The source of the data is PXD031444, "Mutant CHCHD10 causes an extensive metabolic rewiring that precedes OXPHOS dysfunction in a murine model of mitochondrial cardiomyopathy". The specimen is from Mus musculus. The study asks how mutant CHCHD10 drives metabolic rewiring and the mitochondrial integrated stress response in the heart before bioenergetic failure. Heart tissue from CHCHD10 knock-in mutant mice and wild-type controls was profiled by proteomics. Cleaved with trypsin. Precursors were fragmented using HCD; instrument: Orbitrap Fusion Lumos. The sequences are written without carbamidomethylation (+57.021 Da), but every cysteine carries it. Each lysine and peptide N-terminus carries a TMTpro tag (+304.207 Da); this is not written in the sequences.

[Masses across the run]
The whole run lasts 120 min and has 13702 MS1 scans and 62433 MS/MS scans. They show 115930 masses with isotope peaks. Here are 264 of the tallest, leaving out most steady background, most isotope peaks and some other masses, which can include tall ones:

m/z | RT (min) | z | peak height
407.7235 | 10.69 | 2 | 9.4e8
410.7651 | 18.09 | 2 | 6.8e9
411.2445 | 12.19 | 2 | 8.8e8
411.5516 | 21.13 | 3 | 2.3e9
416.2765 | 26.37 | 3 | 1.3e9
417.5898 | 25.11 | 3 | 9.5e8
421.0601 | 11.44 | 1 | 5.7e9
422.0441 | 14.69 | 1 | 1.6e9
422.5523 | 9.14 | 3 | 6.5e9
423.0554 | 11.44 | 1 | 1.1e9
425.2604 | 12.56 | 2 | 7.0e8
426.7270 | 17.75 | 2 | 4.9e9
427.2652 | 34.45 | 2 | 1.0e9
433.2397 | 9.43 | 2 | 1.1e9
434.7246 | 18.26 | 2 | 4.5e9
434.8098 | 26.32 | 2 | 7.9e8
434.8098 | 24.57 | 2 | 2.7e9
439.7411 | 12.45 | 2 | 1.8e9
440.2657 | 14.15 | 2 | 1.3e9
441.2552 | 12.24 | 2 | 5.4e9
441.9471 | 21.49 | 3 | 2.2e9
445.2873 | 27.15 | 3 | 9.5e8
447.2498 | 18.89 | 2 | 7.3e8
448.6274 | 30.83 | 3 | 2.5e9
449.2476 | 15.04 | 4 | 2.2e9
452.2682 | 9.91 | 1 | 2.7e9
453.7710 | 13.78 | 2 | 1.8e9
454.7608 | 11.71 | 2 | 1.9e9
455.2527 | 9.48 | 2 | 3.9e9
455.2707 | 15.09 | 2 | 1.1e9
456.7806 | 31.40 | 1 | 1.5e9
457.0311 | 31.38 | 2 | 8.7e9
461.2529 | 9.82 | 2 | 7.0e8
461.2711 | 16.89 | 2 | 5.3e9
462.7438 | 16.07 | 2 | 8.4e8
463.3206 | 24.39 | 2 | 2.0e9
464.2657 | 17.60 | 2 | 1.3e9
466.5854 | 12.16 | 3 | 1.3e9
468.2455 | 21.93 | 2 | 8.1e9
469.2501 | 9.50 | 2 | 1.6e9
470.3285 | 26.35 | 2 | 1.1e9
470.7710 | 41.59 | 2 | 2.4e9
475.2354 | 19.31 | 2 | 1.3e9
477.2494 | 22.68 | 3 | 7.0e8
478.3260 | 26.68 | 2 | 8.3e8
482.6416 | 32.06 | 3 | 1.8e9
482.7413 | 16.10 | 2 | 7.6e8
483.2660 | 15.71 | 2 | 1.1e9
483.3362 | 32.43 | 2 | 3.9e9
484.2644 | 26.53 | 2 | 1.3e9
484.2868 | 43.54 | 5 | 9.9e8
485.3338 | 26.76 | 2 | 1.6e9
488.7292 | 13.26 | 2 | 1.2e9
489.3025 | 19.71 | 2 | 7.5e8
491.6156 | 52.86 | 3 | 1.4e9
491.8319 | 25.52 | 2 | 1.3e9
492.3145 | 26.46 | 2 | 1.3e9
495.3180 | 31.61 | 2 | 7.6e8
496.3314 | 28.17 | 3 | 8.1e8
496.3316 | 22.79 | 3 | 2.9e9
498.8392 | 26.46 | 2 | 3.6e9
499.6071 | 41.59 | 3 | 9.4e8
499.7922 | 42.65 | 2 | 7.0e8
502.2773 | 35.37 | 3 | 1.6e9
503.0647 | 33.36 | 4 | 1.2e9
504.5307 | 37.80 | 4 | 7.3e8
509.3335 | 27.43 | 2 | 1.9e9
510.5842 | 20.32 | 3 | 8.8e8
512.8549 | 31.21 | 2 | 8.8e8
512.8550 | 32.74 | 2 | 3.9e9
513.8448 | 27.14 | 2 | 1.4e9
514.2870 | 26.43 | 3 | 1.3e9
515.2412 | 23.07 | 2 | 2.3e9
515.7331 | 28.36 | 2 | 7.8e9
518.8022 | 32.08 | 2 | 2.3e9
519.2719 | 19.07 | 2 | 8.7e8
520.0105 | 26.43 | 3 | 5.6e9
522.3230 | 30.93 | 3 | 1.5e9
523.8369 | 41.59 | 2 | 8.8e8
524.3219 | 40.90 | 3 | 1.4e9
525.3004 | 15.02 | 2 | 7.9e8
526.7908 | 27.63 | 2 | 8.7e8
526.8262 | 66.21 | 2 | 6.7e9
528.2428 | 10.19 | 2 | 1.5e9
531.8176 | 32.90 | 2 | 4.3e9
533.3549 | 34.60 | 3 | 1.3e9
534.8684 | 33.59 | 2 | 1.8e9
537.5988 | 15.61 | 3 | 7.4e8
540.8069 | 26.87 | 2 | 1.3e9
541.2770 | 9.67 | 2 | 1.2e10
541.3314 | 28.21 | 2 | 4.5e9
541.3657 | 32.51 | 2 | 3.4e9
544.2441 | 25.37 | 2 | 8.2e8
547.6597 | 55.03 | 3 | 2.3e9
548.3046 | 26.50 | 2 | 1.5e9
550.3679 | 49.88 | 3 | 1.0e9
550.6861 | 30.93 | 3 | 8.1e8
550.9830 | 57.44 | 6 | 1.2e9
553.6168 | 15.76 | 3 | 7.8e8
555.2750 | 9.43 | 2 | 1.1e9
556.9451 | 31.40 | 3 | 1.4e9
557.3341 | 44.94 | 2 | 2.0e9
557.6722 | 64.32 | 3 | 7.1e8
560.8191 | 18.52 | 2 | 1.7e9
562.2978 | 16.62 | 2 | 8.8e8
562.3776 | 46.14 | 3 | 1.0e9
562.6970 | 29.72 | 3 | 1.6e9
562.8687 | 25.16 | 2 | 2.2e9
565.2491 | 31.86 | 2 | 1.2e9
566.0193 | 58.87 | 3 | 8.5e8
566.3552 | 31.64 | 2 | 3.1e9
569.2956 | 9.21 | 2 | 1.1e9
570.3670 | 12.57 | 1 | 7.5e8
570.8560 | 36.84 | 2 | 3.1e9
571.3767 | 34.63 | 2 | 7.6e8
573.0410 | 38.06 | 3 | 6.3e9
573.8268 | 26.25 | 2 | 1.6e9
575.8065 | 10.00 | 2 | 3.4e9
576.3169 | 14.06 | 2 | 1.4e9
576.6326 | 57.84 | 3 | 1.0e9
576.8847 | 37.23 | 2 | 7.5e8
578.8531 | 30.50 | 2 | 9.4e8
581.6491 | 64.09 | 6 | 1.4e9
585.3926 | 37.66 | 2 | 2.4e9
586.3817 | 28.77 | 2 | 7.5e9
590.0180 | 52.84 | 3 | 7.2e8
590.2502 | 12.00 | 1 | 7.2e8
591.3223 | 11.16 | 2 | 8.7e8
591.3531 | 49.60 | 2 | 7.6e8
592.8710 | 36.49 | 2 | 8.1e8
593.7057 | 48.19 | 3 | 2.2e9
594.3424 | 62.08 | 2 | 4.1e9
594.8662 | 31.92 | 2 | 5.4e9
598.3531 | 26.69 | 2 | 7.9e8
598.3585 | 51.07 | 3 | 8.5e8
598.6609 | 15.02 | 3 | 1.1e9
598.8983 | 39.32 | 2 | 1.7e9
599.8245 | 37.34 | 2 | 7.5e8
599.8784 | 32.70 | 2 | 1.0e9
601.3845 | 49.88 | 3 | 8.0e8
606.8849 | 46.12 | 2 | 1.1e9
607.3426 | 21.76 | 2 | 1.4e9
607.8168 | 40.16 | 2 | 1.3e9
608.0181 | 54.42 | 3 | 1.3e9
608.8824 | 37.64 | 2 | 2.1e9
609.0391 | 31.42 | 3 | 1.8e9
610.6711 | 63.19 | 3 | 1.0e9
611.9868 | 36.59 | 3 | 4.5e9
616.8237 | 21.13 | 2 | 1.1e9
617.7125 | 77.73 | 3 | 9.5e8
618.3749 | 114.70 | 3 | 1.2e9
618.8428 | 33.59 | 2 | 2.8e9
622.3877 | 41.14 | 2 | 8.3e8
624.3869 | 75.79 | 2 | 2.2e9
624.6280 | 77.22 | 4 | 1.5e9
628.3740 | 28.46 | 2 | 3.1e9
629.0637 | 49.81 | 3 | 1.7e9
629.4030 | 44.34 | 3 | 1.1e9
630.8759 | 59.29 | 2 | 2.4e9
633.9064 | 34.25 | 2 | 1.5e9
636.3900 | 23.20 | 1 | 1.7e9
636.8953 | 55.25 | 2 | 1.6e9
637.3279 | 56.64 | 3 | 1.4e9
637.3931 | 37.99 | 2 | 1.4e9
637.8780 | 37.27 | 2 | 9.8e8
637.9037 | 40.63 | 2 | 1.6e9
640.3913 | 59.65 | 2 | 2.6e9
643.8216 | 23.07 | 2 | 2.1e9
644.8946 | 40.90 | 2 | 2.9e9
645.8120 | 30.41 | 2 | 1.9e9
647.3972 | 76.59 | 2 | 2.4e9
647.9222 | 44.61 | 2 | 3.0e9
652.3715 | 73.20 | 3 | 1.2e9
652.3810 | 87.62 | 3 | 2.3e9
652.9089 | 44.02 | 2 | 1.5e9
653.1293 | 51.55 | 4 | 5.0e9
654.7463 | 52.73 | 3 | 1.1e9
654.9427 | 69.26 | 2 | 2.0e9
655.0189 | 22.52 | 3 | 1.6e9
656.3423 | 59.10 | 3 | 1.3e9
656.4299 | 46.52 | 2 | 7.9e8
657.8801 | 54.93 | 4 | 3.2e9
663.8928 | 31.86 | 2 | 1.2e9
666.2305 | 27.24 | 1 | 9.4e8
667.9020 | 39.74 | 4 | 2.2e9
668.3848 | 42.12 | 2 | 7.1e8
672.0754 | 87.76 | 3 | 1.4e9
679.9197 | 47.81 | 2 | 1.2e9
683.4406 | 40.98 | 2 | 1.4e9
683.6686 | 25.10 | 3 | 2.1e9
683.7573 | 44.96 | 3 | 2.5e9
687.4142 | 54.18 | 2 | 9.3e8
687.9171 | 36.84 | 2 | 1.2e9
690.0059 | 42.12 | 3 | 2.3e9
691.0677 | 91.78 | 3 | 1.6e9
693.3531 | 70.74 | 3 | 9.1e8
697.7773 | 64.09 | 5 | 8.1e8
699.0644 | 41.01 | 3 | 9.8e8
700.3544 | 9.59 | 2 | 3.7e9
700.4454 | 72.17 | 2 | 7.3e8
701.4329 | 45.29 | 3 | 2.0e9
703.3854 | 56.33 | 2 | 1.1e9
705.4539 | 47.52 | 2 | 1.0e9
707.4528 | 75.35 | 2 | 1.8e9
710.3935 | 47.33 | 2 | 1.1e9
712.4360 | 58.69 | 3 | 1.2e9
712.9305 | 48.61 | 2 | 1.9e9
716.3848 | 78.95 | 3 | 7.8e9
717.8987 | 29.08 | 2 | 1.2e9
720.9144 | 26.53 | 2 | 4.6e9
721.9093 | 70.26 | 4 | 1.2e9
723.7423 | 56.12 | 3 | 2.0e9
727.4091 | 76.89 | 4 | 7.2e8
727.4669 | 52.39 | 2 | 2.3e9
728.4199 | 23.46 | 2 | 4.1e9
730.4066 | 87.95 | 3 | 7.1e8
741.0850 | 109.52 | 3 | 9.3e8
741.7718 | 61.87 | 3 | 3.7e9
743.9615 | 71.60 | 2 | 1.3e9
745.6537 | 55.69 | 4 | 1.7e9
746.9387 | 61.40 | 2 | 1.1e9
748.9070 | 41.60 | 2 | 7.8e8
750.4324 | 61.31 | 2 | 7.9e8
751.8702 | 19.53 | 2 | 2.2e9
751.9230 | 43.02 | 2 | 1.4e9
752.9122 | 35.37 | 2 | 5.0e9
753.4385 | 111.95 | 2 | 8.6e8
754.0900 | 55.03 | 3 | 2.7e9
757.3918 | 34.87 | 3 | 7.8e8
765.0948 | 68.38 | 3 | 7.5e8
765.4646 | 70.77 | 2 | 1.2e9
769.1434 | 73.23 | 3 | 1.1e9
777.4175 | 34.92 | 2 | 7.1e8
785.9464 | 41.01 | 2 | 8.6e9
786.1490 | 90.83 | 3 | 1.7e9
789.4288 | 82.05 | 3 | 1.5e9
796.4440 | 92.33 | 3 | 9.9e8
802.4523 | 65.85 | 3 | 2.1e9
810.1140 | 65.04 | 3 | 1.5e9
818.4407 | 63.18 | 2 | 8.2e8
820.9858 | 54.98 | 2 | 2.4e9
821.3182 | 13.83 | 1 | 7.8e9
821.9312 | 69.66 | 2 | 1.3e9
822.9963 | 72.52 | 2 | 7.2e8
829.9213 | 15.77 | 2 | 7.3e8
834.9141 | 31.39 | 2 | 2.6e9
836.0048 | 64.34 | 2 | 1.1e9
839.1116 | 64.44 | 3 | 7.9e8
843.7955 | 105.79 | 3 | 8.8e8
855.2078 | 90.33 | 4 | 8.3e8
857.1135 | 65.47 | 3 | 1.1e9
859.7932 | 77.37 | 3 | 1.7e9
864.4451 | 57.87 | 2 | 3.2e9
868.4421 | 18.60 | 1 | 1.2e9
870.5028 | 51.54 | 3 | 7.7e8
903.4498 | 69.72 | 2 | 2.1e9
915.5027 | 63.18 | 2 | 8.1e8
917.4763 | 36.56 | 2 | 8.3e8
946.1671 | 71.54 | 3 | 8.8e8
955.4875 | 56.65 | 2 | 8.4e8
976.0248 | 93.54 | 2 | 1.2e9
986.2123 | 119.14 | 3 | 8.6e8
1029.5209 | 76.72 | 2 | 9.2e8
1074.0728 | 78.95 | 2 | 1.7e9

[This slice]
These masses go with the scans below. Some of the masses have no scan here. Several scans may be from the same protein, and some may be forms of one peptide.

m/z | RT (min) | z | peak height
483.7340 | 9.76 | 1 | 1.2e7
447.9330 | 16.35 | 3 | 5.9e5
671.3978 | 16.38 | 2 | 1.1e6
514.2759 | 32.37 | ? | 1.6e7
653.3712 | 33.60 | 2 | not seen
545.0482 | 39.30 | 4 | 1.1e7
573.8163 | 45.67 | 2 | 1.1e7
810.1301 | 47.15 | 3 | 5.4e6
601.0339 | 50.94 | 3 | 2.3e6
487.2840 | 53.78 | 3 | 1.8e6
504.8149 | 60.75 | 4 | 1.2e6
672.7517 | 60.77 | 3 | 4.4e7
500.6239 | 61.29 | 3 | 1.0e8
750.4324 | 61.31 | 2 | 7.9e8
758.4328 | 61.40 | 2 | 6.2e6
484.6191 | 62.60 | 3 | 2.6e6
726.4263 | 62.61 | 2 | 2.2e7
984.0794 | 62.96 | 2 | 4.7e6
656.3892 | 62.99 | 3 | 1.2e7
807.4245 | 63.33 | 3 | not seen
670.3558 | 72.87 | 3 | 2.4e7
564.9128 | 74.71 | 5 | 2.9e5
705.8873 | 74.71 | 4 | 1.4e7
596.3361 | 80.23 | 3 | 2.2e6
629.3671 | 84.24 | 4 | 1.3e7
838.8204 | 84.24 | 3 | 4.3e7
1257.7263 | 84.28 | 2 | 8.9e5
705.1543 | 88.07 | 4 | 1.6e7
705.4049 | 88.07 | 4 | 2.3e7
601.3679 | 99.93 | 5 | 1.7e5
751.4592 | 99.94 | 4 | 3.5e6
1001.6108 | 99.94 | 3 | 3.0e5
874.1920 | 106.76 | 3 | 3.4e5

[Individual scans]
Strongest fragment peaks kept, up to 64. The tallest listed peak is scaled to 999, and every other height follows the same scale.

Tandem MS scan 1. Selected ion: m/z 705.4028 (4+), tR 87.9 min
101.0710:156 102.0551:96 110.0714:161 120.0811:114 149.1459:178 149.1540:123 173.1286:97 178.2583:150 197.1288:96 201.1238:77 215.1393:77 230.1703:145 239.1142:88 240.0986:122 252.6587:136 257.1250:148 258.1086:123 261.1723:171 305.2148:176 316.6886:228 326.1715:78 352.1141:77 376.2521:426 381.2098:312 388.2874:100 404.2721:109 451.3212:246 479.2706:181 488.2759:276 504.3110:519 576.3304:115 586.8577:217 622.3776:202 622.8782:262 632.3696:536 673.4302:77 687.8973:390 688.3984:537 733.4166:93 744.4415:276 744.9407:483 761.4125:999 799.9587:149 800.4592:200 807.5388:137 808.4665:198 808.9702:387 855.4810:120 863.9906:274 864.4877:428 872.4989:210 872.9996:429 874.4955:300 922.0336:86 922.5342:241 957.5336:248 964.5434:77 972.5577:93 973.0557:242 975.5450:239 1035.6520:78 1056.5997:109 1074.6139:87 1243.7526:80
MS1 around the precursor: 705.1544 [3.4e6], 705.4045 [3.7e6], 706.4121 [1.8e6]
First choice: AQQEITVQQLMAHLDSIRK isolated at M+1
Certainty: 90%
Source protein: Coiled-coil domain-containing protein 90B, mitochondrial (Ccdc90b, Q8C3X2)
Fragment annotation:
- y1, 451.3212
- y4, 807.5388
- y4^2, 404.2721
- y6, 1035.6520
- y7^2, 586.8577
- y8, 1243.7526
- y8^2, 622.3776
- y9^2, 687.8973
- y10^2, 744.4415
- y11^2, 808.4665
- y12^2, 872.4989
- y13^2, 922.0336
- y14^2, 972.5577
- b1, 376.2521
- b2, 504.3110
- b3, 632.3696
- b4, 761.4125
- b5, 874.4955
- b6, 975.5450
- b7, 1074.6139
- y11-NH3^2, 799.9587
- y12-NH3^2, 863.9906
- b6-H2O, 957.5336
- b7-H2O, 1056.5997
- a4, 733.4166
- int TV-CO, 173.1286
- int IT-H2O, 197.1288
- int TV, 201.1238
- int IT, 215.1393
- int QE-H2O, 240.0986
- int QQ, 257.1250
- int QE, 258.1086
- imm(Q), 101.0710
- imm(E), 102.0551
- imm(H), 110.0714
- cleaved tag, 305.2148
- y8^2 13C, 622.8782
- y9^2 13C, 688.3984
- y10^2 13C, 744.9407
- y11-NH3^2 13C, 800.4592
- y11^2 13C, 808.9702
- y12-NH3^2 13C, 864.4877
- y12^2 13C, 872.9996
- y13^2 13C, 922.5342
- y14^2 13C, 973.0557

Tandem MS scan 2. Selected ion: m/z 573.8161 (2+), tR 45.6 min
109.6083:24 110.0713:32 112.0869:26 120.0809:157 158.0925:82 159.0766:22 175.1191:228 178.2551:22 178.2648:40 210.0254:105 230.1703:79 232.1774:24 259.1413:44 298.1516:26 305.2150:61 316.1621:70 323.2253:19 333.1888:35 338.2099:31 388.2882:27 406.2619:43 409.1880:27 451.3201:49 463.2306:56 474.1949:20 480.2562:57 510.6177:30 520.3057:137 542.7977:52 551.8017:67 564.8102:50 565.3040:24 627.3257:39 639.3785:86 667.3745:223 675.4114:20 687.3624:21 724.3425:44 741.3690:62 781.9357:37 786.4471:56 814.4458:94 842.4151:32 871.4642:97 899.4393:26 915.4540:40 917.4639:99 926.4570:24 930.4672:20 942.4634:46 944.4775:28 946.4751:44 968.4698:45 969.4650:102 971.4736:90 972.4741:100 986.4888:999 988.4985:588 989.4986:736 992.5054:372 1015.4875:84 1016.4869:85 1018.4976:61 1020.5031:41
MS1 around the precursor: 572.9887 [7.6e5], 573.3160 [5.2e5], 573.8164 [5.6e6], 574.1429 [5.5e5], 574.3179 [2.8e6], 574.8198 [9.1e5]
First choice: TNFFGTR
Certainty: 99%
Source protein: Carbonyl reductase [NADPH] 1 (Cbr1, P48758)
Fragment annotation:
- y1, 175.1191
- y3, 333.1888
- y4, 480.2562
- y5, 627.3257
- y6, 741.3690
- b1, 406.2619
- b2, 520.3057
- b3, 667.3745
- b4, 814.4458
- b5, 871.4642
- y1-NH3, 158.0925
- y2-NH3, 259.1413
- y3-NH3, 316.1621
- y4-NH3, 463.2306
- y6-NH3, 724.3425
- a3, 639.3785
- a4, 786.4471
- p-H2O^2, 564.8102
- p-NH3^2, 565.3040
- int NFF, 409.1880
- imm(R-NH3), 112.0869
- imm(F), 120.0809
- cleaved tag, 305.2150

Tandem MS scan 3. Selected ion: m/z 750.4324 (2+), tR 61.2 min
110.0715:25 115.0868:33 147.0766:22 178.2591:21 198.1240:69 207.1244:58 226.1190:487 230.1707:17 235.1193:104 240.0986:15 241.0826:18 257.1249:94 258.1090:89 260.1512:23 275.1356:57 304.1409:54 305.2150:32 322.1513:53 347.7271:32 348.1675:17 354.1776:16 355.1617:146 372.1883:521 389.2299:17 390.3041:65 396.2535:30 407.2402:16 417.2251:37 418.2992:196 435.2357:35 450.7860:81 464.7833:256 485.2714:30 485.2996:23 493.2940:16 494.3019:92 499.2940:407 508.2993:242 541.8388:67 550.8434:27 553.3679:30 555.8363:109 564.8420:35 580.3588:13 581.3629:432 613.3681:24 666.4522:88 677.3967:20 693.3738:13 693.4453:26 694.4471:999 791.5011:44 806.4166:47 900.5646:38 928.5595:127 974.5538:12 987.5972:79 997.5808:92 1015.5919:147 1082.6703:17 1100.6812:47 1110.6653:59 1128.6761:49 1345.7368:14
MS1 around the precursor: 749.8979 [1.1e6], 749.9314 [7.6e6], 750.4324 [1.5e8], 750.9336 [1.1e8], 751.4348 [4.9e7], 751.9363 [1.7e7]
First choice: IYLPHSLPQQ
Certainty: 99%
Source protein: ATP synthase F(0) complex subunit 8 (Mtatp8, P03930)
Fragment annotation:
- y1, 147.0766
- y2, 275.1356
- y3, 372.1883
- y4, 485.2714
- y7, 806.4166
- b1, 418.2992
- b2, 581.3629
- b3, 694.4471
- b4, 791.5011
- b5, 928.5595
- b5^2, 464.7833
- b6, 1015.5919
- b6^2, 508.2993
- b7, 1128.6761
- b7^2, 564.8420
- b8^2, 613.3681
- b9^2, 677.3967
- y2-H2O, 257.1249
- y2-NH3, 258.1090
- y3-H2O, 354.1776
- y3-NH3, 355.1617
- b6-H2O, 997.5808
- b6-H2O^2, 499.2940
- b7-H2O, 1110.6653
- b7-H2O^2, 555.8363
- a1, 390.3041
- a2, 553.3679
- a3, 666.4522
- a5, 900.5646
- a6, 987.5972
- a7, 1100.6812
- int PQ-CO, 198.1240
- int PH-CO, 207.1244
- int PQ, 226.1190
- int PH, 235.1193
- int PHS-H2O, 304.1409
- int PHS, 322.1513
- int LPHS, 435.2357
- imm(H), 110.0715
- cleaved tag, 305.2150

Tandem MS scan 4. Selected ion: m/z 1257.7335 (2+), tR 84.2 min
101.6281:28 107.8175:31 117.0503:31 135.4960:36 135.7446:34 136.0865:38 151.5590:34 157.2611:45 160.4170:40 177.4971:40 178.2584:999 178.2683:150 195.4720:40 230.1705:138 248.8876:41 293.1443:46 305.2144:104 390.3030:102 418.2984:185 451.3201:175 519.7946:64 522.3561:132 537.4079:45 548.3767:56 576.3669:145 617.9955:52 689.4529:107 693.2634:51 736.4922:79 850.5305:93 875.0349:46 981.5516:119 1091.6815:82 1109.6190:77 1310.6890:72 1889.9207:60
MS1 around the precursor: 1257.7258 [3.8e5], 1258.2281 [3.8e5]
First choice: IGTIYEGASNIQLNTIAK
Certainty: 99%
Source protein: Short/branched chain specific acyl-CoA dehydrogenase, mitochondrial (Acadsb, Q9DBL1)
Fragment annotation:
- y1, 451.3201
- y2, 522.3561
- y4, 736.4922
- y5, 850.5305
- y7, 1091.6815
- b1, 418.2984
- b3, 576.3669
- b4, 689.4529
- b6, 981.5516
- b8, 1109.6190
- b10, 1310.6890
- a1, 390.3030
- a3, 548.3767
- cleaved tag, 305.2144

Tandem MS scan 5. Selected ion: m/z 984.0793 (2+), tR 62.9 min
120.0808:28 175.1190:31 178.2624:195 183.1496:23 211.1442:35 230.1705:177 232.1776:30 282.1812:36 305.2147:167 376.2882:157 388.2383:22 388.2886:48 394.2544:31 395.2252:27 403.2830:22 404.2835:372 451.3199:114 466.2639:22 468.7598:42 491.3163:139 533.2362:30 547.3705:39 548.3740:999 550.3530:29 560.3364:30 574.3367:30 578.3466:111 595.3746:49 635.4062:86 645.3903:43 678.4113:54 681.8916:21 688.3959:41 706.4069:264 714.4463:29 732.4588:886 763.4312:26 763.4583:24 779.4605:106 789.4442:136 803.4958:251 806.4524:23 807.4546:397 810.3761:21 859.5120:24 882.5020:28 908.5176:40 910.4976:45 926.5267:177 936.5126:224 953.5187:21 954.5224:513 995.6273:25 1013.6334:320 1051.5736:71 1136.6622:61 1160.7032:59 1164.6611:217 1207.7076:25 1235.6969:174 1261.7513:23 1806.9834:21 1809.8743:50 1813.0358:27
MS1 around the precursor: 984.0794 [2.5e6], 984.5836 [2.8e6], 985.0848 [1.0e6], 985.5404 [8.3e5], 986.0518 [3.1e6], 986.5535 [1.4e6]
First choice: VSSQTFPLAPSPK
Certainty: 99%
Source protein: ATP synthase F(0) complex subunit 8 (Mtatp8, P03930)
Fragment annotation:
- y1, 451.3199
- y2, 548.3740
- y3, 635.4062
- y4, 732.4588
- y5, 803.4958
- y7, 1013.6334
- y8, 1160.7032
- y9, 1261.7513
- b1, 404.2835
- b2, 491.3163
- b3, 578.3466
- b4, 706.4069
- b5, 807.4546
- b6, 954.5224
- b7, 1051.5736
- b8, 1164.6611
- b9, 1235.6969
- y4-H2O, 714.4463
- y7-H2O, 995.6273
- b3-H2O, 560.3364
- b4-H2O, 688.3959
- b5-H2O, 789.4442
- b6-H2O, 936.5126
- a1, 376.2882
- a3, 550.3530
- a4, 678.4113
- a5, 779.4605
- a6, 926.5267
- a8, 1136.6622
- a9, 1207.7076
- int PL-CO, 183.1496
- int PL, 211.1442
- int PLA, 282.1812
- int PLAPS, 466.2639
- imm(F), 120.0808
- cleaved tag, 305.2147

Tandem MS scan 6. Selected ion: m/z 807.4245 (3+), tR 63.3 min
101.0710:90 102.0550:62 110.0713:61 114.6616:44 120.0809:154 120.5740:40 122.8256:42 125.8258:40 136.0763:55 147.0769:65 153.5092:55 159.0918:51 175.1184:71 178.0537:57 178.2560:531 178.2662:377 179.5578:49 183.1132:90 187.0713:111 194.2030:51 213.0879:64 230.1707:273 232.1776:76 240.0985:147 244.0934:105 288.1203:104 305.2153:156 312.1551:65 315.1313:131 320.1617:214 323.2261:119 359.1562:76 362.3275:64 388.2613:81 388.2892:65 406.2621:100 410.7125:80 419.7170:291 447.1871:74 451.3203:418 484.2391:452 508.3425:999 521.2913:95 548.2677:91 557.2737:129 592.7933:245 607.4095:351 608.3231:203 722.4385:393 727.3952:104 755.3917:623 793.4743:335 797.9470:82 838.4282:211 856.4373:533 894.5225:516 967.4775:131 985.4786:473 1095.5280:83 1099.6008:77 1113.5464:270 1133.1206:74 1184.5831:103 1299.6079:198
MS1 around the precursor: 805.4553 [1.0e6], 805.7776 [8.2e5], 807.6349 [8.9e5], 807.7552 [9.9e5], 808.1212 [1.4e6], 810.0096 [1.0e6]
First choice: TDSFTEQADQVTADVGK
Certainty: 99%
Source protein: Dihydropteridine reductase (Qdpr, Q8BVI4)
Fragment annotation:
- y1, 451.3203
- y2, 508.3425
- y3, 607.4095
- y4, 722.4385
- y5, 793.4743
- y6, 894.5225
- b1, 406.2621
- b2, 521.2913
- b3, 608.3231
- b4, 755.3917
- b5, 856.4373
- b6, 985.4786
- b7, 1113.5464
- b8, 1184.5831
- b9, 1299.6079
- b5-H2O, 838.4282
- b6-H2O, 967.4775
- b7-H2O, 1095.5280
- a4, 727.3952
- int AD, 187.0713
- int DQ, 244.0934
- int TAD, 288.1203
- int QAD, 315.1313
- int TEQ, 359.1562
- imm(Q), 101.0710
- imm(E), 102.0550
- imm(F), 120.0809
- cleaved tag, 305.2153

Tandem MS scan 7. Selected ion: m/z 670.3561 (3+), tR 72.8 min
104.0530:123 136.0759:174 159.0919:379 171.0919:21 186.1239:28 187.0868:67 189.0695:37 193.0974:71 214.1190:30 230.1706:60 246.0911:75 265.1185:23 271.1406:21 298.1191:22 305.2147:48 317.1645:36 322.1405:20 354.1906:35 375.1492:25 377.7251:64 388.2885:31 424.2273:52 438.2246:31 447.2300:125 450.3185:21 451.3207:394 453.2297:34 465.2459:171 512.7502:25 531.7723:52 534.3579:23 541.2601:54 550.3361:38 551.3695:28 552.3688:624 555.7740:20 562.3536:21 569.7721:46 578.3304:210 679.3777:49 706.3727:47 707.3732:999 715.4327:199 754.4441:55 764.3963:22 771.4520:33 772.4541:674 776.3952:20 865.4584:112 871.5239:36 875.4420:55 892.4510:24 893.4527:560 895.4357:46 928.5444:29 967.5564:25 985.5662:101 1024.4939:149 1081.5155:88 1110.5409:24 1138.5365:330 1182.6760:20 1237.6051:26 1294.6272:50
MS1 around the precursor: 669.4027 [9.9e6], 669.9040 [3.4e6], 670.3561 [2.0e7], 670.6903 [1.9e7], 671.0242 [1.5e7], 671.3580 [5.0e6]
First choice: CIEWMGGVGYTK
Certainty: 99%
Source protein: Short/branched chain specific acyl-CoA dehydrogenase, mitochondrial (Acadsb, Q9DBL1)
Fragment annotation:
- y1, 451.3207
- y2, 552.3688
- y3, 715.4327
- y4, 772.4541
- y5, 871.5239
- y6, 928.5444
- y7, 985.5662
- b1, 465.2459
- b2, 578.3304
- b3, 707.3732
- b4, 893.4527
- b5, 1024.4939
- b6, 1081.5155
- b7, 1138.5365
- b8, 1237.6051
- b9, 1294.6272
- y2-H2O, 534.3579
- y4-H2O, 754.4441
- y4-H2O^2, 377.7251
- y7-H2O, 967.5564
- y11-NH3^2, 764.3963
- b4-H2O, 875.4420
- a2, 550.3361
- a3, 679.3777
- a4, 865.4584
- a7, 1110.5409
- int MG, 189.0695
- int GGV, 214.1190
- int MGG, 246.0911
- int YT, 265.1185
- int GGVG, 271.1406
- int GYT, 322.1405
- int WMG, 375.1492
- imm(M), 104.0530
- imm(Y), 136.0759
- imm(W), 159.0919
- cleaved tag, 305.2147

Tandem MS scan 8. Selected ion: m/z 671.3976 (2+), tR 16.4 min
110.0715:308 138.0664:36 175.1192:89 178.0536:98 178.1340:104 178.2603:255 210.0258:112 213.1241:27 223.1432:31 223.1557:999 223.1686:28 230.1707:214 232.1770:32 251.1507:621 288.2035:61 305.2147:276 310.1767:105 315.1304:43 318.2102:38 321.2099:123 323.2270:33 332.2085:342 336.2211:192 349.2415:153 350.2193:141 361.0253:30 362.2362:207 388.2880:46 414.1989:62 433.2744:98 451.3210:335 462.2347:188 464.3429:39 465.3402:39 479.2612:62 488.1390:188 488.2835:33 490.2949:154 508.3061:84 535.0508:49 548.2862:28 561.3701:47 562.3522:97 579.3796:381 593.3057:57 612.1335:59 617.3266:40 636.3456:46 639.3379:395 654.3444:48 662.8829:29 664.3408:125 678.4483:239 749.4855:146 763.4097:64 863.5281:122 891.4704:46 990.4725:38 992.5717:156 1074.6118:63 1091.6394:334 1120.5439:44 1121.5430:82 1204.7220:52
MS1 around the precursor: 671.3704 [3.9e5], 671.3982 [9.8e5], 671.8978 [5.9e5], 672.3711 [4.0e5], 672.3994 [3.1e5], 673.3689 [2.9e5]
First choice: GCAAVQK
Certainty: 98%
Source protein: a variant or close relative of Carbonyl reductase [NADPH] 1 (Cbr1, P48758)
Fragment annotation:
- y1, 451.3210
- y2, 579.3796
- y3, 678.4483
- y4, 749.4855
- b1, 362.2362
- b3, 593.3057
- b4, 664.3408
- b5, 763.4097
- b6, 891.4704
- y2-H2O, 561.3701
- y2-NH3, 562.3522
- a4, 636.3456
- p-NH3^2, 662.8829
- cleaved tag, 305.2147

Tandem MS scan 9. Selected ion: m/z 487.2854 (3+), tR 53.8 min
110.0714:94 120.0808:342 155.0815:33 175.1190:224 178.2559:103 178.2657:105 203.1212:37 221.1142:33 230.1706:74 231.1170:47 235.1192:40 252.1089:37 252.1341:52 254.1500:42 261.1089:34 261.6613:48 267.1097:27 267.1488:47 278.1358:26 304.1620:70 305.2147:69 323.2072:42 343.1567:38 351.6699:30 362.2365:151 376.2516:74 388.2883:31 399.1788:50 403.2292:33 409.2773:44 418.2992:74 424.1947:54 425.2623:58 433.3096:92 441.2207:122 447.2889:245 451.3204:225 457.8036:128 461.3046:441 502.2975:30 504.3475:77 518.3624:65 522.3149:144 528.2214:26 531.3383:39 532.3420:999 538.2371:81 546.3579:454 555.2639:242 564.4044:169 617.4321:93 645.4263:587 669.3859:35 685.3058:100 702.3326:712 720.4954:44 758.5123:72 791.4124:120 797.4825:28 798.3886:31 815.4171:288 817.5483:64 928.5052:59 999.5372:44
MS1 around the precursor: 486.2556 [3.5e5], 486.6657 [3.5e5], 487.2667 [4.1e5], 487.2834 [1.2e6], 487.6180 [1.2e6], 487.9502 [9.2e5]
First choice: GVALIFNHER
Certainty: 99%
Source protein: Caspase-6 (Casp6, O08738)
Fragment annotation:
- y1, 175.1190
- y2, 304.1620
- y3, 441.2207
- y3^2, 221.1142
- y4, 555.2639
- y4^2, 278.1358
- y5, 702.3326
- y5^2, 351.6699
- y6, 815.4171
- y7, 928.5052
- y8, 999.5372
- b1, 362.2365
- b2, 461.3046
- b3, 532.3420
- b4, 645.4263
- b5, 758.5123
- y3-NH3, 424.1947
- y4-NH3, 538.2371
- y5-NH3, 685.3058
- y5-NH3^2, 343.1567
- y6-NH3, 798.3886
- a2, 433.3096
- a3, 504.3475
- a4, 617.4321
- int NH, 252.1089
- int HE, 267.1097
- int FNH, 399.1788
- int FNHE, 528.2214
- imm(H), 110.0714
- imm(F), 120.0808
- cleaved tag, 305.2147
Probable second peptide in the scan: AAVPPGVLK (3+, m/z 487.32): b2 447.2889, y1 451.3204, b3 546.3579, y2 564.4044, y4 720.4954, b6 797.4825, y5 817.5483

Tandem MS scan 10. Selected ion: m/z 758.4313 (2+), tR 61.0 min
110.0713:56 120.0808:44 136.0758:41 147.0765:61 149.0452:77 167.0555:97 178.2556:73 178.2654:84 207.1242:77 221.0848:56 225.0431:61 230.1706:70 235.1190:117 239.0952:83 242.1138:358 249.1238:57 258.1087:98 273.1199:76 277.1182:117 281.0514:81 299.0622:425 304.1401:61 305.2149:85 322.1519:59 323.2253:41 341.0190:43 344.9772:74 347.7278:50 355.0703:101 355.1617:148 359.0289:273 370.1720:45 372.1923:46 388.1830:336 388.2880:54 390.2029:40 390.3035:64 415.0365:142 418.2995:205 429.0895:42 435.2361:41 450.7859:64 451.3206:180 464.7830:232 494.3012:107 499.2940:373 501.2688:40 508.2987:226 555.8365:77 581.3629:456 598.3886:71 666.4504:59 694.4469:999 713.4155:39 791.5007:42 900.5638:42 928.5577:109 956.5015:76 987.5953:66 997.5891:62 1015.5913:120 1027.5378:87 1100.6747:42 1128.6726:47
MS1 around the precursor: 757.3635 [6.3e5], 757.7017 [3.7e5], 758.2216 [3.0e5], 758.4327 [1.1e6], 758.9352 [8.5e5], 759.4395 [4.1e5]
Compared with scan 3, this peptide measures about 16.00 Da heavier. The peaks in common include scan 3's b3, b4, b5, b5^2, b6, b6^2, b7 and y1. Moved by the same mass: scan 3's y3 to 388.1830, y4 to 501.2688.
First choice: IYLPHSLP[Oxidation]QQ
Certainty: 75%
Source protein: ATP synthase F(0) complex subunit 8 (Mtatp8, P03930), if the peptide is right
Fragment annotation:
- y1, 147.0765
- y3, 388.1830
- y4, 501.2688
- b1, 418.2995
- b2, 581.3629
- b3, 694.4469
- b4, 791.5007
- b5, 928.5577
- b5^2, 464.7830
- b6, 1015.5913
- b6^2, 508.2987
- b7, 1128.6726
- y2-NH3, 258.1087
- y3-H2O, 370.1720
- b6-H2O, 997.5891
- b6-H2O^2, 499.2940
- b7-H2O^2, 555.8365
- a1, 390.3035
- a3, 666.4504
- a5, 900.5638
- a6, 987.5953
- a7, 1100.6747
- int PH-CO, 207.1242
- int PH, 235.1190
- int P[Oxidation]Q, 242.1138
- int PHS-H2O, 304.1401
- int PHS, 322.1519
- int LPHS, 435.2361
- imm(H), 110.0713
- imm(Y), 136.0758
- cleaved tag, 305.2149

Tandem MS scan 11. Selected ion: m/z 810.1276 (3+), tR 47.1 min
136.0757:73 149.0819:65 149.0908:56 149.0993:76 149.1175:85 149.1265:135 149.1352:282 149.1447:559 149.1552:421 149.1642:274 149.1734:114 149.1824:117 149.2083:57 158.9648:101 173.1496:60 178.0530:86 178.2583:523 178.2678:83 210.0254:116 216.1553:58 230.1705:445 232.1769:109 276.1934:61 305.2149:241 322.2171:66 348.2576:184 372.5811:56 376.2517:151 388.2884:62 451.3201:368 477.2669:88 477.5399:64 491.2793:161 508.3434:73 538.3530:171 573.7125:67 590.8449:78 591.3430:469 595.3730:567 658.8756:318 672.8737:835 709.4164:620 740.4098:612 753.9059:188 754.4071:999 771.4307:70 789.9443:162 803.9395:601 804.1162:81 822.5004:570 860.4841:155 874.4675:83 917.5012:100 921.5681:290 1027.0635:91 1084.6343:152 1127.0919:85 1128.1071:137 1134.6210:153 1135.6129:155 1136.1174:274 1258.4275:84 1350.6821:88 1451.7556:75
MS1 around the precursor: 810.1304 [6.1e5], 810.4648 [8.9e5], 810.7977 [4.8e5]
First choice: ADKSGNYYVLNGSK
Certainty: 99%
Source protein: Short/branched chain specific acyl-CoA dehydrogenase, mitochondrial (Acadsb, Q9DBL1)
Fragment annotation:
- y1, 451.3201
- y2, 538.3530
- y3, 595.3730
- y4, 709.4164
- y5, 822.5004
- y6, 921.5681
- y7, 1084.6343
- y13^2, 1027.0635
- b1, 376.2517
- b2, 491.2793
- b6^2, 591.3430
- b7^2, 672.8737
- b8^2, 754.4071
- b9^2, 803.9395
- b10^2, 860.4841
- b11^2, 917.5012
- a1, 348.2576
- p-H2O^3, 804.1162
- imm(Y), 136.0757
- cleaved tag, 305.2149

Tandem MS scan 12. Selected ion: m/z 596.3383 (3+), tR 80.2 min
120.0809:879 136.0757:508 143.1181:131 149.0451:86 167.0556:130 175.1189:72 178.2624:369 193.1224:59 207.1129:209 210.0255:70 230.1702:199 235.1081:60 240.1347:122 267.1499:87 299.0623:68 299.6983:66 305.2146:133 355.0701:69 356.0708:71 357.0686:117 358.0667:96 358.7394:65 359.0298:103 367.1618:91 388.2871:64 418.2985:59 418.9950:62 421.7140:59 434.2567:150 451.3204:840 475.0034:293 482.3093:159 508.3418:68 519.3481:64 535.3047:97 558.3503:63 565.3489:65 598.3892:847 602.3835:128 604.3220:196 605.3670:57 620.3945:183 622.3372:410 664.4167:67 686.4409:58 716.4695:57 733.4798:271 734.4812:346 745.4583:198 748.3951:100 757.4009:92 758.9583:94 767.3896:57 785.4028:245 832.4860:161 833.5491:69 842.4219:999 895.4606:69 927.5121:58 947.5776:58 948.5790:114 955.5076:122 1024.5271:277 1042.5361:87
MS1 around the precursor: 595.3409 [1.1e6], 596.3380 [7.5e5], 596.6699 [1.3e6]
First choice: unknown

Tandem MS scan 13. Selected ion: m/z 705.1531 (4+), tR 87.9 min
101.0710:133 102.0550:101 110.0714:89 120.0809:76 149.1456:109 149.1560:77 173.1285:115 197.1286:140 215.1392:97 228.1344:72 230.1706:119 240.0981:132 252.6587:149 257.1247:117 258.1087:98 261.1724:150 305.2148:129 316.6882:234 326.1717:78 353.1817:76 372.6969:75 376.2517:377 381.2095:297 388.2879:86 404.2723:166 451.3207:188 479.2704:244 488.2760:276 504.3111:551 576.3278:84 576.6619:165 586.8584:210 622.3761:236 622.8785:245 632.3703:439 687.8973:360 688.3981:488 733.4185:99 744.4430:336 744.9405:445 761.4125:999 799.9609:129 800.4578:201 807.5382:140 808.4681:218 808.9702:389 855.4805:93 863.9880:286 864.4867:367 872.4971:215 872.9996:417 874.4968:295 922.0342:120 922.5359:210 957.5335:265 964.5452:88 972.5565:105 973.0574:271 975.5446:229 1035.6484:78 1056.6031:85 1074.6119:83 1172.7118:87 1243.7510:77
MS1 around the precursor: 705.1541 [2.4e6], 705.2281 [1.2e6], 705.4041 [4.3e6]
First choice: AQQEITVQQLMAHLDSIRK
Certainty: 99%
Source protein: Coiled-coil domain-containing protein 90B, mitochondrial (Ccdc90b, Q8C3X2)
Fragment annotation:
- y1, 451.3207
- y4, 807.5382
- y4^2, 404.2723
- y6, 1035.6484
- y7, 1172.7118
- y7^2, 586.8584
- y8, 1243.7510
- y8^2, 622.3761
- y9^2, 687.8973
- y10^2, 744.4430
- y11^2, 808.4681
- y12^2, 872.4971
- y13^2, 922.0342
- y14^2, 972.5565
- b1, 376.2517
- b2, 504.3111
- b3, 632.3703
- b4, 761.4125
- b5, 874.4968
- b6, 975.5446
- b7, 1074.6119
- y11-NH3^2, 799.9609
- y12-NH3^2, 863.9880
- b6-H2O, 957.5335
- b7-H2O, 1056.6031
- a4, 733.4185
- int IT-H2O, 197.1286
- int IT, 215.1392
- int VQ, 228.1344
- int QE-H2O, 240.0981
- int QQ, 257.1247
- int QE, 258.1087
- imm(Q), 101.0710
- imm(E), 102.0550
- imm(H), 110.0714
- cleaved tag, 305.2148
- y8^2 13C, 622.8785
- y9^2 13C, 688.3981
- y10^2 13C, 744.9405
- y11-NH3^2 13C, 800.4578
- y11^2 13C, 808.9702
- y12-NH3^2 13C, 864.4867
- y12^2 13C, 872.9996
- y13^2 13C, 922.5359

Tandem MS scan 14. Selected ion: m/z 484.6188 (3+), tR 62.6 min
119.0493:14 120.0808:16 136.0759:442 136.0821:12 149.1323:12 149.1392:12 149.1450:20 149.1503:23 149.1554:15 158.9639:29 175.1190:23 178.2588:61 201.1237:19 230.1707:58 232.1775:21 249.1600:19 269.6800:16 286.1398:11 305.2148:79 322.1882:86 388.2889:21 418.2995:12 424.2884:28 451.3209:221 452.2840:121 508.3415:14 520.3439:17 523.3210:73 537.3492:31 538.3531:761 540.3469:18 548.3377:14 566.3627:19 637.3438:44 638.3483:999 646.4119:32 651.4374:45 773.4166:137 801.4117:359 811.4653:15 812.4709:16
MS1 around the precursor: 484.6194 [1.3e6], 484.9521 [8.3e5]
First choice: FADYISK
Certainty: 95%
Source protein: PRA1 family protein 3 (Arl6ip5, Q8R5J9)
Fragment annotation:
- y1, 451.3209
- y2, 538.3531
- y2^2, 269.6800
- y3, 651.4374
- b1, 452.2840
- b2, 523.3210
- b3, 638.3483
- b4, 801.4117
- y2-H2O, 520.3439
- a1, 424.2884
- a4, 773.4166
- int IS, 201.1237
- imm(F), 120.0808
- imm(Y), 136.0759
- cleaved tag, 305.2148

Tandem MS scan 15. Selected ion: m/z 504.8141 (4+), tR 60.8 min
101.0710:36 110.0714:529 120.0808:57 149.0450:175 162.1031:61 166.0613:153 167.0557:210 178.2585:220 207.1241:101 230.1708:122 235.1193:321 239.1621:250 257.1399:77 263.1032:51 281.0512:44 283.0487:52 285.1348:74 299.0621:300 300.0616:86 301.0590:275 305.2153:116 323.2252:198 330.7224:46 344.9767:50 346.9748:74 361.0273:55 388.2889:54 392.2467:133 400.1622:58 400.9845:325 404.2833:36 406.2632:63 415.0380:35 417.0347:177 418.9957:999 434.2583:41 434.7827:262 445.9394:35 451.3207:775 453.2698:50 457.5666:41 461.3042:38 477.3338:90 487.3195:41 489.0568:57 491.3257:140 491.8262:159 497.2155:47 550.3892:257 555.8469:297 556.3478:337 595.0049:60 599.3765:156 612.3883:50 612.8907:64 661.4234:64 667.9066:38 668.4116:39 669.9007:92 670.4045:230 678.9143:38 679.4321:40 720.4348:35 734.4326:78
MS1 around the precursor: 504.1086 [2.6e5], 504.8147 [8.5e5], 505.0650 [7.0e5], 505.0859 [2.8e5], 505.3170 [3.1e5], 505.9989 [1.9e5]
First choice: MKIELDQVK
Certainty: 99%
Source protein: Coiled-coil domain-containing protein 90B, mitochondrial (Ccdc90b, Q8C3X2)
Fragment annotation:
- y1, 451.3207
- y2, 550.3892
- b2^2, 434.7827
- b3^2, 491.3257
- b4^2, 555.8469
- b5^2, 612.3883
- b6^2, 669.9007
- y3-NH3, 661.4234
- imm(Q), 101.0710
- cleaved tag, 305.2153
- b3^2 13C, 491.8262
- b4^2 13C, 556.3478
- b5^2 13C, 612.8907

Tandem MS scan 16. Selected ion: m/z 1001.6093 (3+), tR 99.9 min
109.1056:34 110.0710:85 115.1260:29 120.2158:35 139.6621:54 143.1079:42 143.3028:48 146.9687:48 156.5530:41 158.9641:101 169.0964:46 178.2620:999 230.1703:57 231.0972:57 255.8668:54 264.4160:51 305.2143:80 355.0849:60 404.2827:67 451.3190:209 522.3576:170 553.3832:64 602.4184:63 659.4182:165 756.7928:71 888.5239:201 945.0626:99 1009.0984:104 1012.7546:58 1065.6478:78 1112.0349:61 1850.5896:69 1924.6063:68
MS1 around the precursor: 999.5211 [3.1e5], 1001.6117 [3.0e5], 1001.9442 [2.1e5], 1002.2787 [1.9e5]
First choice: VVVKAPDEDTLIQLLTHAK
Certainty: 99%
Source protein: Peptidyl-tRNA hydrolase 2, mitochondrial (Ptrh2, Q8R2Y8)
Fragment annotation:
- y1, 451.3190
- y2, 522.3576
- y3, 659.4182
- b1, 404.2827
- b3, 602.4184
- b5^2, 553.3832
- b11^2, 888.5239
- b12^2, 945.0626
- b13^2, 1009.0984
- b14^2, 1065.6478
- imm(H), 110.0710
- cleaved tag, 305.2143

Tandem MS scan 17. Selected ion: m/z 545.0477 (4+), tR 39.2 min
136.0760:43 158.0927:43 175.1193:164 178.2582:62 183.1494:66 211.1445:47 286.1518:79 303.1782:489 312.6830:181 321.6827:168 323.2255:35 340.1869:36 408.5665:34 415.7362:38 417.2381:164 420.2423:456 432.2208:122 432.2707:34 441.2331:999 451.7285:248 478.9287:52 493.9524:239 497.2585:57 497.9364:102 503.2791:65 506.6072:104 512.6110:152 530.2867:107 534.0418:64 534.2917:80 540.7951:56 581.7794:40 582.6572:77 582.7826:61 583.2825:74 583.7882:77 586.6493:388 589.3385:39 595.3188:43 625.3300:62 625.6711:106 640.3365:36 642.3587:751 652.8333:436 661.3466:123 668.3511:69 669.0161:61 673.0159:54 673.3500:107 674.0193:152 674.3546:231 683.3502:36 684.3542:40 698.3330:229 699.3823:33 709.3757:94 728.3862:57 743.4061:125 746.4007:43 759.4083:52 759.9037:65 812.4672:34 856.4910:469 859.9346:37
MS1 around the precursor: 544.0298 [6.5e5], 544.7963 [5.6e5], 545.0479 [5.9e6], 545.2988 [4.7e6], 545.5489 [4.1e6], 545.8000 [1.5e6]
First choice: DYDRRPVDITPLEQR
Certainty: 99%
Source protein: Coiled-coil domain-containing protein 90B, mitochondrial (Ccdc90b, Q8C3X2)
Fragment annotation:
- y1, 175.1193
- y2, 303.1782
- y3, 432.2208
- y5, 642.3587
- y5^2, 321.6827
- y6, 743.4061
- y7, 856.4910
- y12^3, 493.9524
- y14^3, 586.6493
- b1, 420.2423
- b3, 698.3330
- b8^2, 661.3466
- b8^3, 441.2331
- b9^3, 478.9287
- b10^3, 512.6110
- b12^3, 582.6572
- b13^3, 625.6711
- b14^3, 668.3511
- y1-NH3, 158.0927
- y2-NH3, 286.1518
- y5-NH3, 625.3300
- b5-NH3^2, 497.2585
- b7-NH3^2, 595.3188
- b8-NH3^2, 652.8333
- b9-NH3^2, 709.3757
- b10-H2O^2, 759.4083
- b10-NH3^2, 759.9037
- p-NH3^4, 540.7951
- int PL-CO, 183.1494
- int PL, 211.1445
- int PLE, 340.1869
- imm(Y), 136.0760

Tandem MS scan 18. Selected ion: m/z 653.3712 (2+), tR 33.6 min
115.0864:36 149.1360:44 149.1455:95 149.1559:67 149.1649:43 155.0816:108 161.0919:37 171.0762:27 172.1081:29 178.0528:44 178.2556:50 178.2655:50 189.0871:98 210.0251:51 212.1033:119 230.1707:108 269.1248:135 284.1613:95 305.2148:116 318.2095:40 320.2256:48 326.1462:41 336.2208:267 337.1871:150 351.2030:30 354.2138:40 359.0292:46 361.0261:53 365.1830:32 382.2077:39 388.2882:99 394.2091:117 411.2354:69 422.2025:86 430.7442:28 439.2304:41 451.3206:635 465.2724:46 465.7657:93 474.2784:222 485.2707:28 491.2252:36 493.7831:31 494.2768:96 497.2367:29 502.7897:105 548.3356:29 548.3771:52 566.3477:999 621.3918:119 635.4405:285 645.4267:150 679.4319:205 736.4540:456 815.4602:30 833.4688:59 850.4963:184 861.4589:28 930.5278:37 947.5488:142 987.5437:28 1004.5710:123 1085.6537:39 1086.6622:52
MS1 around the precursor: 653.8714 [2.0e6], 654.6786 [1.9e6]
First choice: no reliable match

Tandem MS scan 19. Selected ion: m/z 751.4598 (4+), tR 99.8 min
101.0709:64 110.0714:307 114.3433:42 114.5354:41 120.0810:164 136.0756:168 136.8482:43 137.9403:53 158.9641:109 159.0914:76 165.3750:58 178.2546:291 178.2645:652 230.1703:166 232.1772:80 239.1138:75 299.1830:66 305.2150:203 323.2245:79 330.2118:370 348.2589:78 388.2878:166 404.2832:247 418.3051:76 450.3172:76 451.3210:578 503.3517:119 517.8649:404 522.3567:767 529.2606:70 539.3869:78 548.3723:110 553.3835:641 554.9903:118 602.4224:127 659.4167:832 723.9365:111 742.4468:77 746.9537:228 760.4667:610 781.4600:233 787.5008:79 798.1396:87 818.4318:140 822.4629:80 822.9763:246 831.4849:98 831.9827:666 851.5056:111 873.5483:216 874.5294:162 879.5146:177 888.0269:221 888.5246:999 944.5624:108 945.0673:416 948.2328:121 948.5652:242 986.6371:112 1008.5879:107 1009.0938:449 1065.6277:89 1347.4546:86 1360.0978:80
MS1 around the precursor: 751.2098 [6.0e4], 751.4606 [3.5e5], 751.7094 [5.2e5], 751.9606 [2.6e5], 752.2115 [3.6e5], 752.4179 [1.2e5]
The same neutral mass as scan 16, in a different charge state and at about the same time. Shared peaks include that scan's b3, b5^2, b11^2, b12^2, b13^2, y1, y2 and y3.
First choice: VVVKAPDEDTLIQLLTHAK
Certainty: 99%
Source protein: Peptidyl-tRNA hydrolase 2, mitochondrial (Ptrh2, Q8R2Y8)
Fragment annotation:
- y1, 451.3210
- y2, 522.3567
- y3, 659.4167
- y3^2, 330.2118
- y4, 760.4667
- y5, 873.5483
- y6, 986.6371
- b1, 404.2832
- b2, 503.3517
- b3, 602.4224
- b4^2, 517.8649
- b5^2, 553.3835
- b9^2, 781.4600
- b10^2, 831.9827
- b11^2, 888.5246
- b12^2, 945.0673
- b13^2, 1009.0938
- b18^3, 851.5056
- y4-H2O, 742.4468
- b10-H2O^2, 822.9763
- b11-H2O^2, 879.5146
- p-H2O^4, 746.9537
- int TH, 239.1138
- imm(Q), 101.0709
- imm(H), 110.0714
- cleaved tag, 305.2150

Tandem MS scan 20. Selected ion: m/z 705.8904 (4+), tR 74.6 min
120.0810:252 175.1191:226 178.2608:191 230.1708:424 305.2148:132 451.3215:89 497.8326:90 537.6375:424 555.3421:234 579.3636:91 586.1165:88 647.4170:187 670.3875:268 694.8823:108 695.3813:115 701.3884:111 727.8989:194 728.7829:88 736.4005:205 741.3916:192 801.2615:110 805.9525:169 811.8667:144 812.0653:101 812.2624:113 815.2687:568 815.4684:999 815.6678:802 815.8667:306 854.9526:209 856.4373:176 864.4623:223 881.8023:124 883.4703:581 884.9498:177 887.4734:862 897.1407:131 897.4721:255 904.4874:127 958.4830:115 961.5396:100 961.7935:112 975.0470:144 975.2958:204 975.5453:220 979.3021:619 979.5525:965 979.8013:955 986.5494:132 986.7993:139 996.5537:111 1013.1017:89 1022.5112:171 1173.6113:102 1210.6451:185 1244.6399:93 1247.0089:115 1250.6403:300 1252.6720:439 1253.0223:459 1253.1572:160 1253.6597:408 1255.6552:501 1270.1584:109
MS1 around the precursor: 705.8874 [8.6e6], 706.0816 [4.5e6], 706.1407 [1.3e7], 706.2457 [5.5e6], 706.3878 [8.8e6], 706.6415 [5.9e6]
First choice: GITCFLVDRDTEGFQIGKR
Certainty: 99%
Source protein: Short/branched chain specific acyl-CoA dehydrogenase, mitochondrial (Acadsb, Q9DBL1)
Fragment annotation:
- y1, 175.1191
- y7^2, 555.3421
- y9^2, 670.3875
- y10^2, 727.8989
- y11^2, 805.9525
- y11^3, 537.6375
- y17^2, 1173.6113
- b4, 736.4005
- b5, 883.4703
- b6, 996.5537
- b8, 1210.6451
- b10^2, 741.3916
- b12^2, 856.4373
- b13^2, 884.9498
- b14^2, 958.4830
- b15^2, 1022.5112
- y3-NH3, 647.4170
- y12-NH3^2, 854.9526
- y13-NH3^2, 904.4874
- p-H2O^4, 701.3884
- imm(F), 120.0810
- cleaved tag, 305.2148

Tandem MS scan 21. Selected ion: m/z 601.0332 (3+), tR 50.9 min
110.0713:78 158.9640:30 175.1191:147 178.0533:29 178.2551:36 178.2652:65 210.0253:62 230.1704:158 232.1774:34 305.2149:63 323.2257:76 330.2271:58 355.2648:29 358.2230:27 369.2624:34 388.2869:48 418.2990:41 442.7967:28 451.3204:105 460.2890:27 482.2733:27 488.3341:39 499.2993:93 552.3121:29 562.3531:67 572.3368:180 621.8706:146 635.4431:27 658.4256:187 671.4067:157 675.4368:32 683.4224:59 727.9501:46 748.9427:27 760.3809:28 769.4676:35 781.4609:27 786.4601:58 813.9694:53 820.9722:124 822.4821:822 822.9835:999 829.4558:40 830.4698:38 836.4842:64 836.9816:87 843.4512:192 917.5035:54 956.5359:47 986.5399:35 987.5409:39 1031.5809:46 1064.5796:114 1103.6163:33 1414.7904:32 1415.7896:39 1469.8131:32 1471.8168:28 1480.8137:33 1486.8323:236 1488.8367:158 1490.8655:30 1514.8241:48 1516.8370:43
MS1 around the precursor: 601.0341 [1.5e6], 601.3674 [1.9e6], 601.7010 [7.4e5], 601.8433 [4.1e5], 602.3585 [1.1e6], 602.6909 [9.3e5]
First choice: KFSGDVVLTAR
Certainty: 99%
Source protein: a variant or close relative of Carbonyl reductase [NADPH] 1 (Cbr1, P48758)
Fragment annotation:
- y1, 175.1191
- y4, 460.2890
- y6, 658.4256
- y8, 830.4698
- y9, 917.5035
- y10, 1064.5796
- b1^2, 369.2624
- b2^2, 442.7967
- b5^2, 572.3368
- b6^2, 621.8706
- b7^2, 671.4067
- b8^2, 727.9501
- b9-H2O^2, 769.4676
- cleaved tag, 305.2149

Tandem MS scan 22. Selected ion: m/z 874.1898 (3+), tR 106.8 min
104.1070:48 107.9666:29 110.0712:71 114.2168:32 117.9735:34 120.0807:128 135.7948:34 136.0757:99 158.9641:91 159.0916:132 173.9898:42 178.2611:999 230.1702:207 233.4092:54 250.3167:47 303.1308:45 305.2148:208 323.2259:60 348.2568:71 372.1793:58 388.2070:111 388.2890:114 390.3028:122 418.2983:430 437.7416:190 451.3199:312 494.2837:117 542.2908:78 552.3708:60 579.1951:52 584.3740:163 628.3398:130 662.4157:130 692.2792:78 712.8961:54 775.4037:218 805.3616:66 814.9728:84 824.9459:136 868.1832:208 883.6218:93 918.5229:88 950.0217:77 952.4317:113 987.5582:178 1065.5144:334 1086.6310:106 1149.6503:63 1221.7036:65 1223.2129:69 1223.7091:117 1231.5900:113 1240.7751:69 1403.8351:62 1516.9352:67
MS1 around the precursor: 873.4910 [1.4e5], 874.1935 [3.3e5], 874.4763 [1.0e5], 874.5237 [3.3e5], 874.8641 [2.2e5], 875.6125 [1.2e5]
First choice: unidentified

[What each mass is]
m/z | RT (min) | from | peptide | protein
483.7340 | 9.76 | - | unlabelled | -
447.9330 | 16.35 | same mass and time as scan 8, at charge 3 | GCAAVQK | a variant or close relative of Cbr1
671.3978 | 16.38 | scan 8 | GCAAVQK | a variant or close relative of Cbr1
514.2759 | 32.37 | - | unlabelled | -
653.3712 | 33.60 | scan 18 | unlabelled | -
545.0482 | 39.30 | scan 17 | DYDRRPVDITPLEQR | Ccdc90b
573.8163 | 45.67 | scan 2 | TNFFGTR | Cbr1
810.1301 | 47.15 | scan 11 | ADKSGNYYVLNGSK | Acadsb
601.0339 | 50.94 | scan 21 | KFSGDVVLTAR | a variant or close relative of Cbr1
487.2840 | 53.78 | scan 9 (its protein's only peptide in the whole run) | GVALIFNHER | Casp6 (rests on one peptide)
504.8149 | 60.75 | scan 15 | MKIELDQVK | Ccdc90b
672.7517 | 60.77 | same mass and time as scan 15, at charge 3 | MKIELDQVK | Ccdc90b
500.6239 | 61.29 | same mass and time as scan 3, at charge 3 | IYLPHSLPQQ | Mtatp8
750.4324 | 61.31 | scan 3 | IYLPHSLPQQ | Mtatp8
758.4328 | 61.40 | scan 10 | IYLPHSLP[Oxidation]QQ (uncertain) | Mtatp8, if the peptide is right
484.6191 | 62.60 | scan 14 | FADYISK | Arl6ip5
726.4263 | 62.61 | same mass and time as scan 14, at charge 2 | FADYISK | Arl6ip5
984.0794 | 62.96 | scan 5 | VSSQTFPLAPSPK | Mtatp8
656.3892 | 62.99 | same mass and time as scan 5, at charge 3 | VSSQTFPLAPSPK | Mtatp8
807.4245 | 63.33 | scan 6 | TDSFTEQADQVTADVGK | Qdpr
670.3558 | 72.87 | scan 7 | CIEWMGGVGYTK | Acadsb
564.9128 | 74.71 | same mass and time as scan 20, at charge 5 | GITCFLVDRDTEGFQIGKR | Acadsb
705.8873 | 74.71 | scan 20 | GITCFLVDRDTEGFQIGKR | Acadsb
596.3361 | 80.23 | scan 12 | unlabelled | -
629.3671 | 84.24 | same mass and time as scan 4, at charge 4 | IGTIYEGASNIQLNTIAK | Acadsb
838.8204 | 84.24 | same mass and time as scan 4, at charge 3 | IGTIYEGASNIQLNTIAK | Acadsb
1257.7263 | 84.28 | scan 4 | IGTIYEGASNIQLNTIAK | Acadsb
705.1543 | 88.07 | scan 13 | AQQEITVQQLMAHLDSIRK | Ccdc90b
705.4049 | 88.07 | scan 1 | AQQEITVQQLMAHLDSIRK isolated at M+1 | Ccdc90b
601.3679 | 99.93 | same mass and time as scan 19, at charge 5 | VVVKAPDEDTLIQLLTHAK | Ptrh2
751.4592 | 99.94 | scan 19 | VVVKAPDEDTLIQLLTHAK | Ptrh2
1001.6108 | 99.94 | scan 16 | VVVKAPDEDTLIQLLTHAK | Ptrh2
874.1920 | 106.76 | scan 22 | unlabelled | -

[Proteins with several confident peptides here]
- Scans 1, 13, 15 and 17: 3 peptides of Coiled-coil domain-containing protein 90B, mitochondrial (Ccdc90b, Q8C3X2). These scans cover residues 43-57, 106-124 and 144-152 of its 256 residues.
- Scans 2, 8 and 21: 3 peptides of Carbonyl reductase [NADPH] 1 (Cbr1, P48758) or of its close relatives.
- Scans 3 and 5: 2 peptides of ATP synthase F(0) complex subunit 8 (Mtatp8, P03930). These scans cover residues 28-40 and 58-67 of its 67 residues. Scan 10 may belong here too.
- Scans 4, 7, 11 and 20: 4 peptides of Short/branched chain specific acyl-CoA dehydrogenase, mitochondrial (Acadsb, Q9DBL1). These scans cover residues 192-205, 231-249, 385-396 and 409-426 of its 432 residues.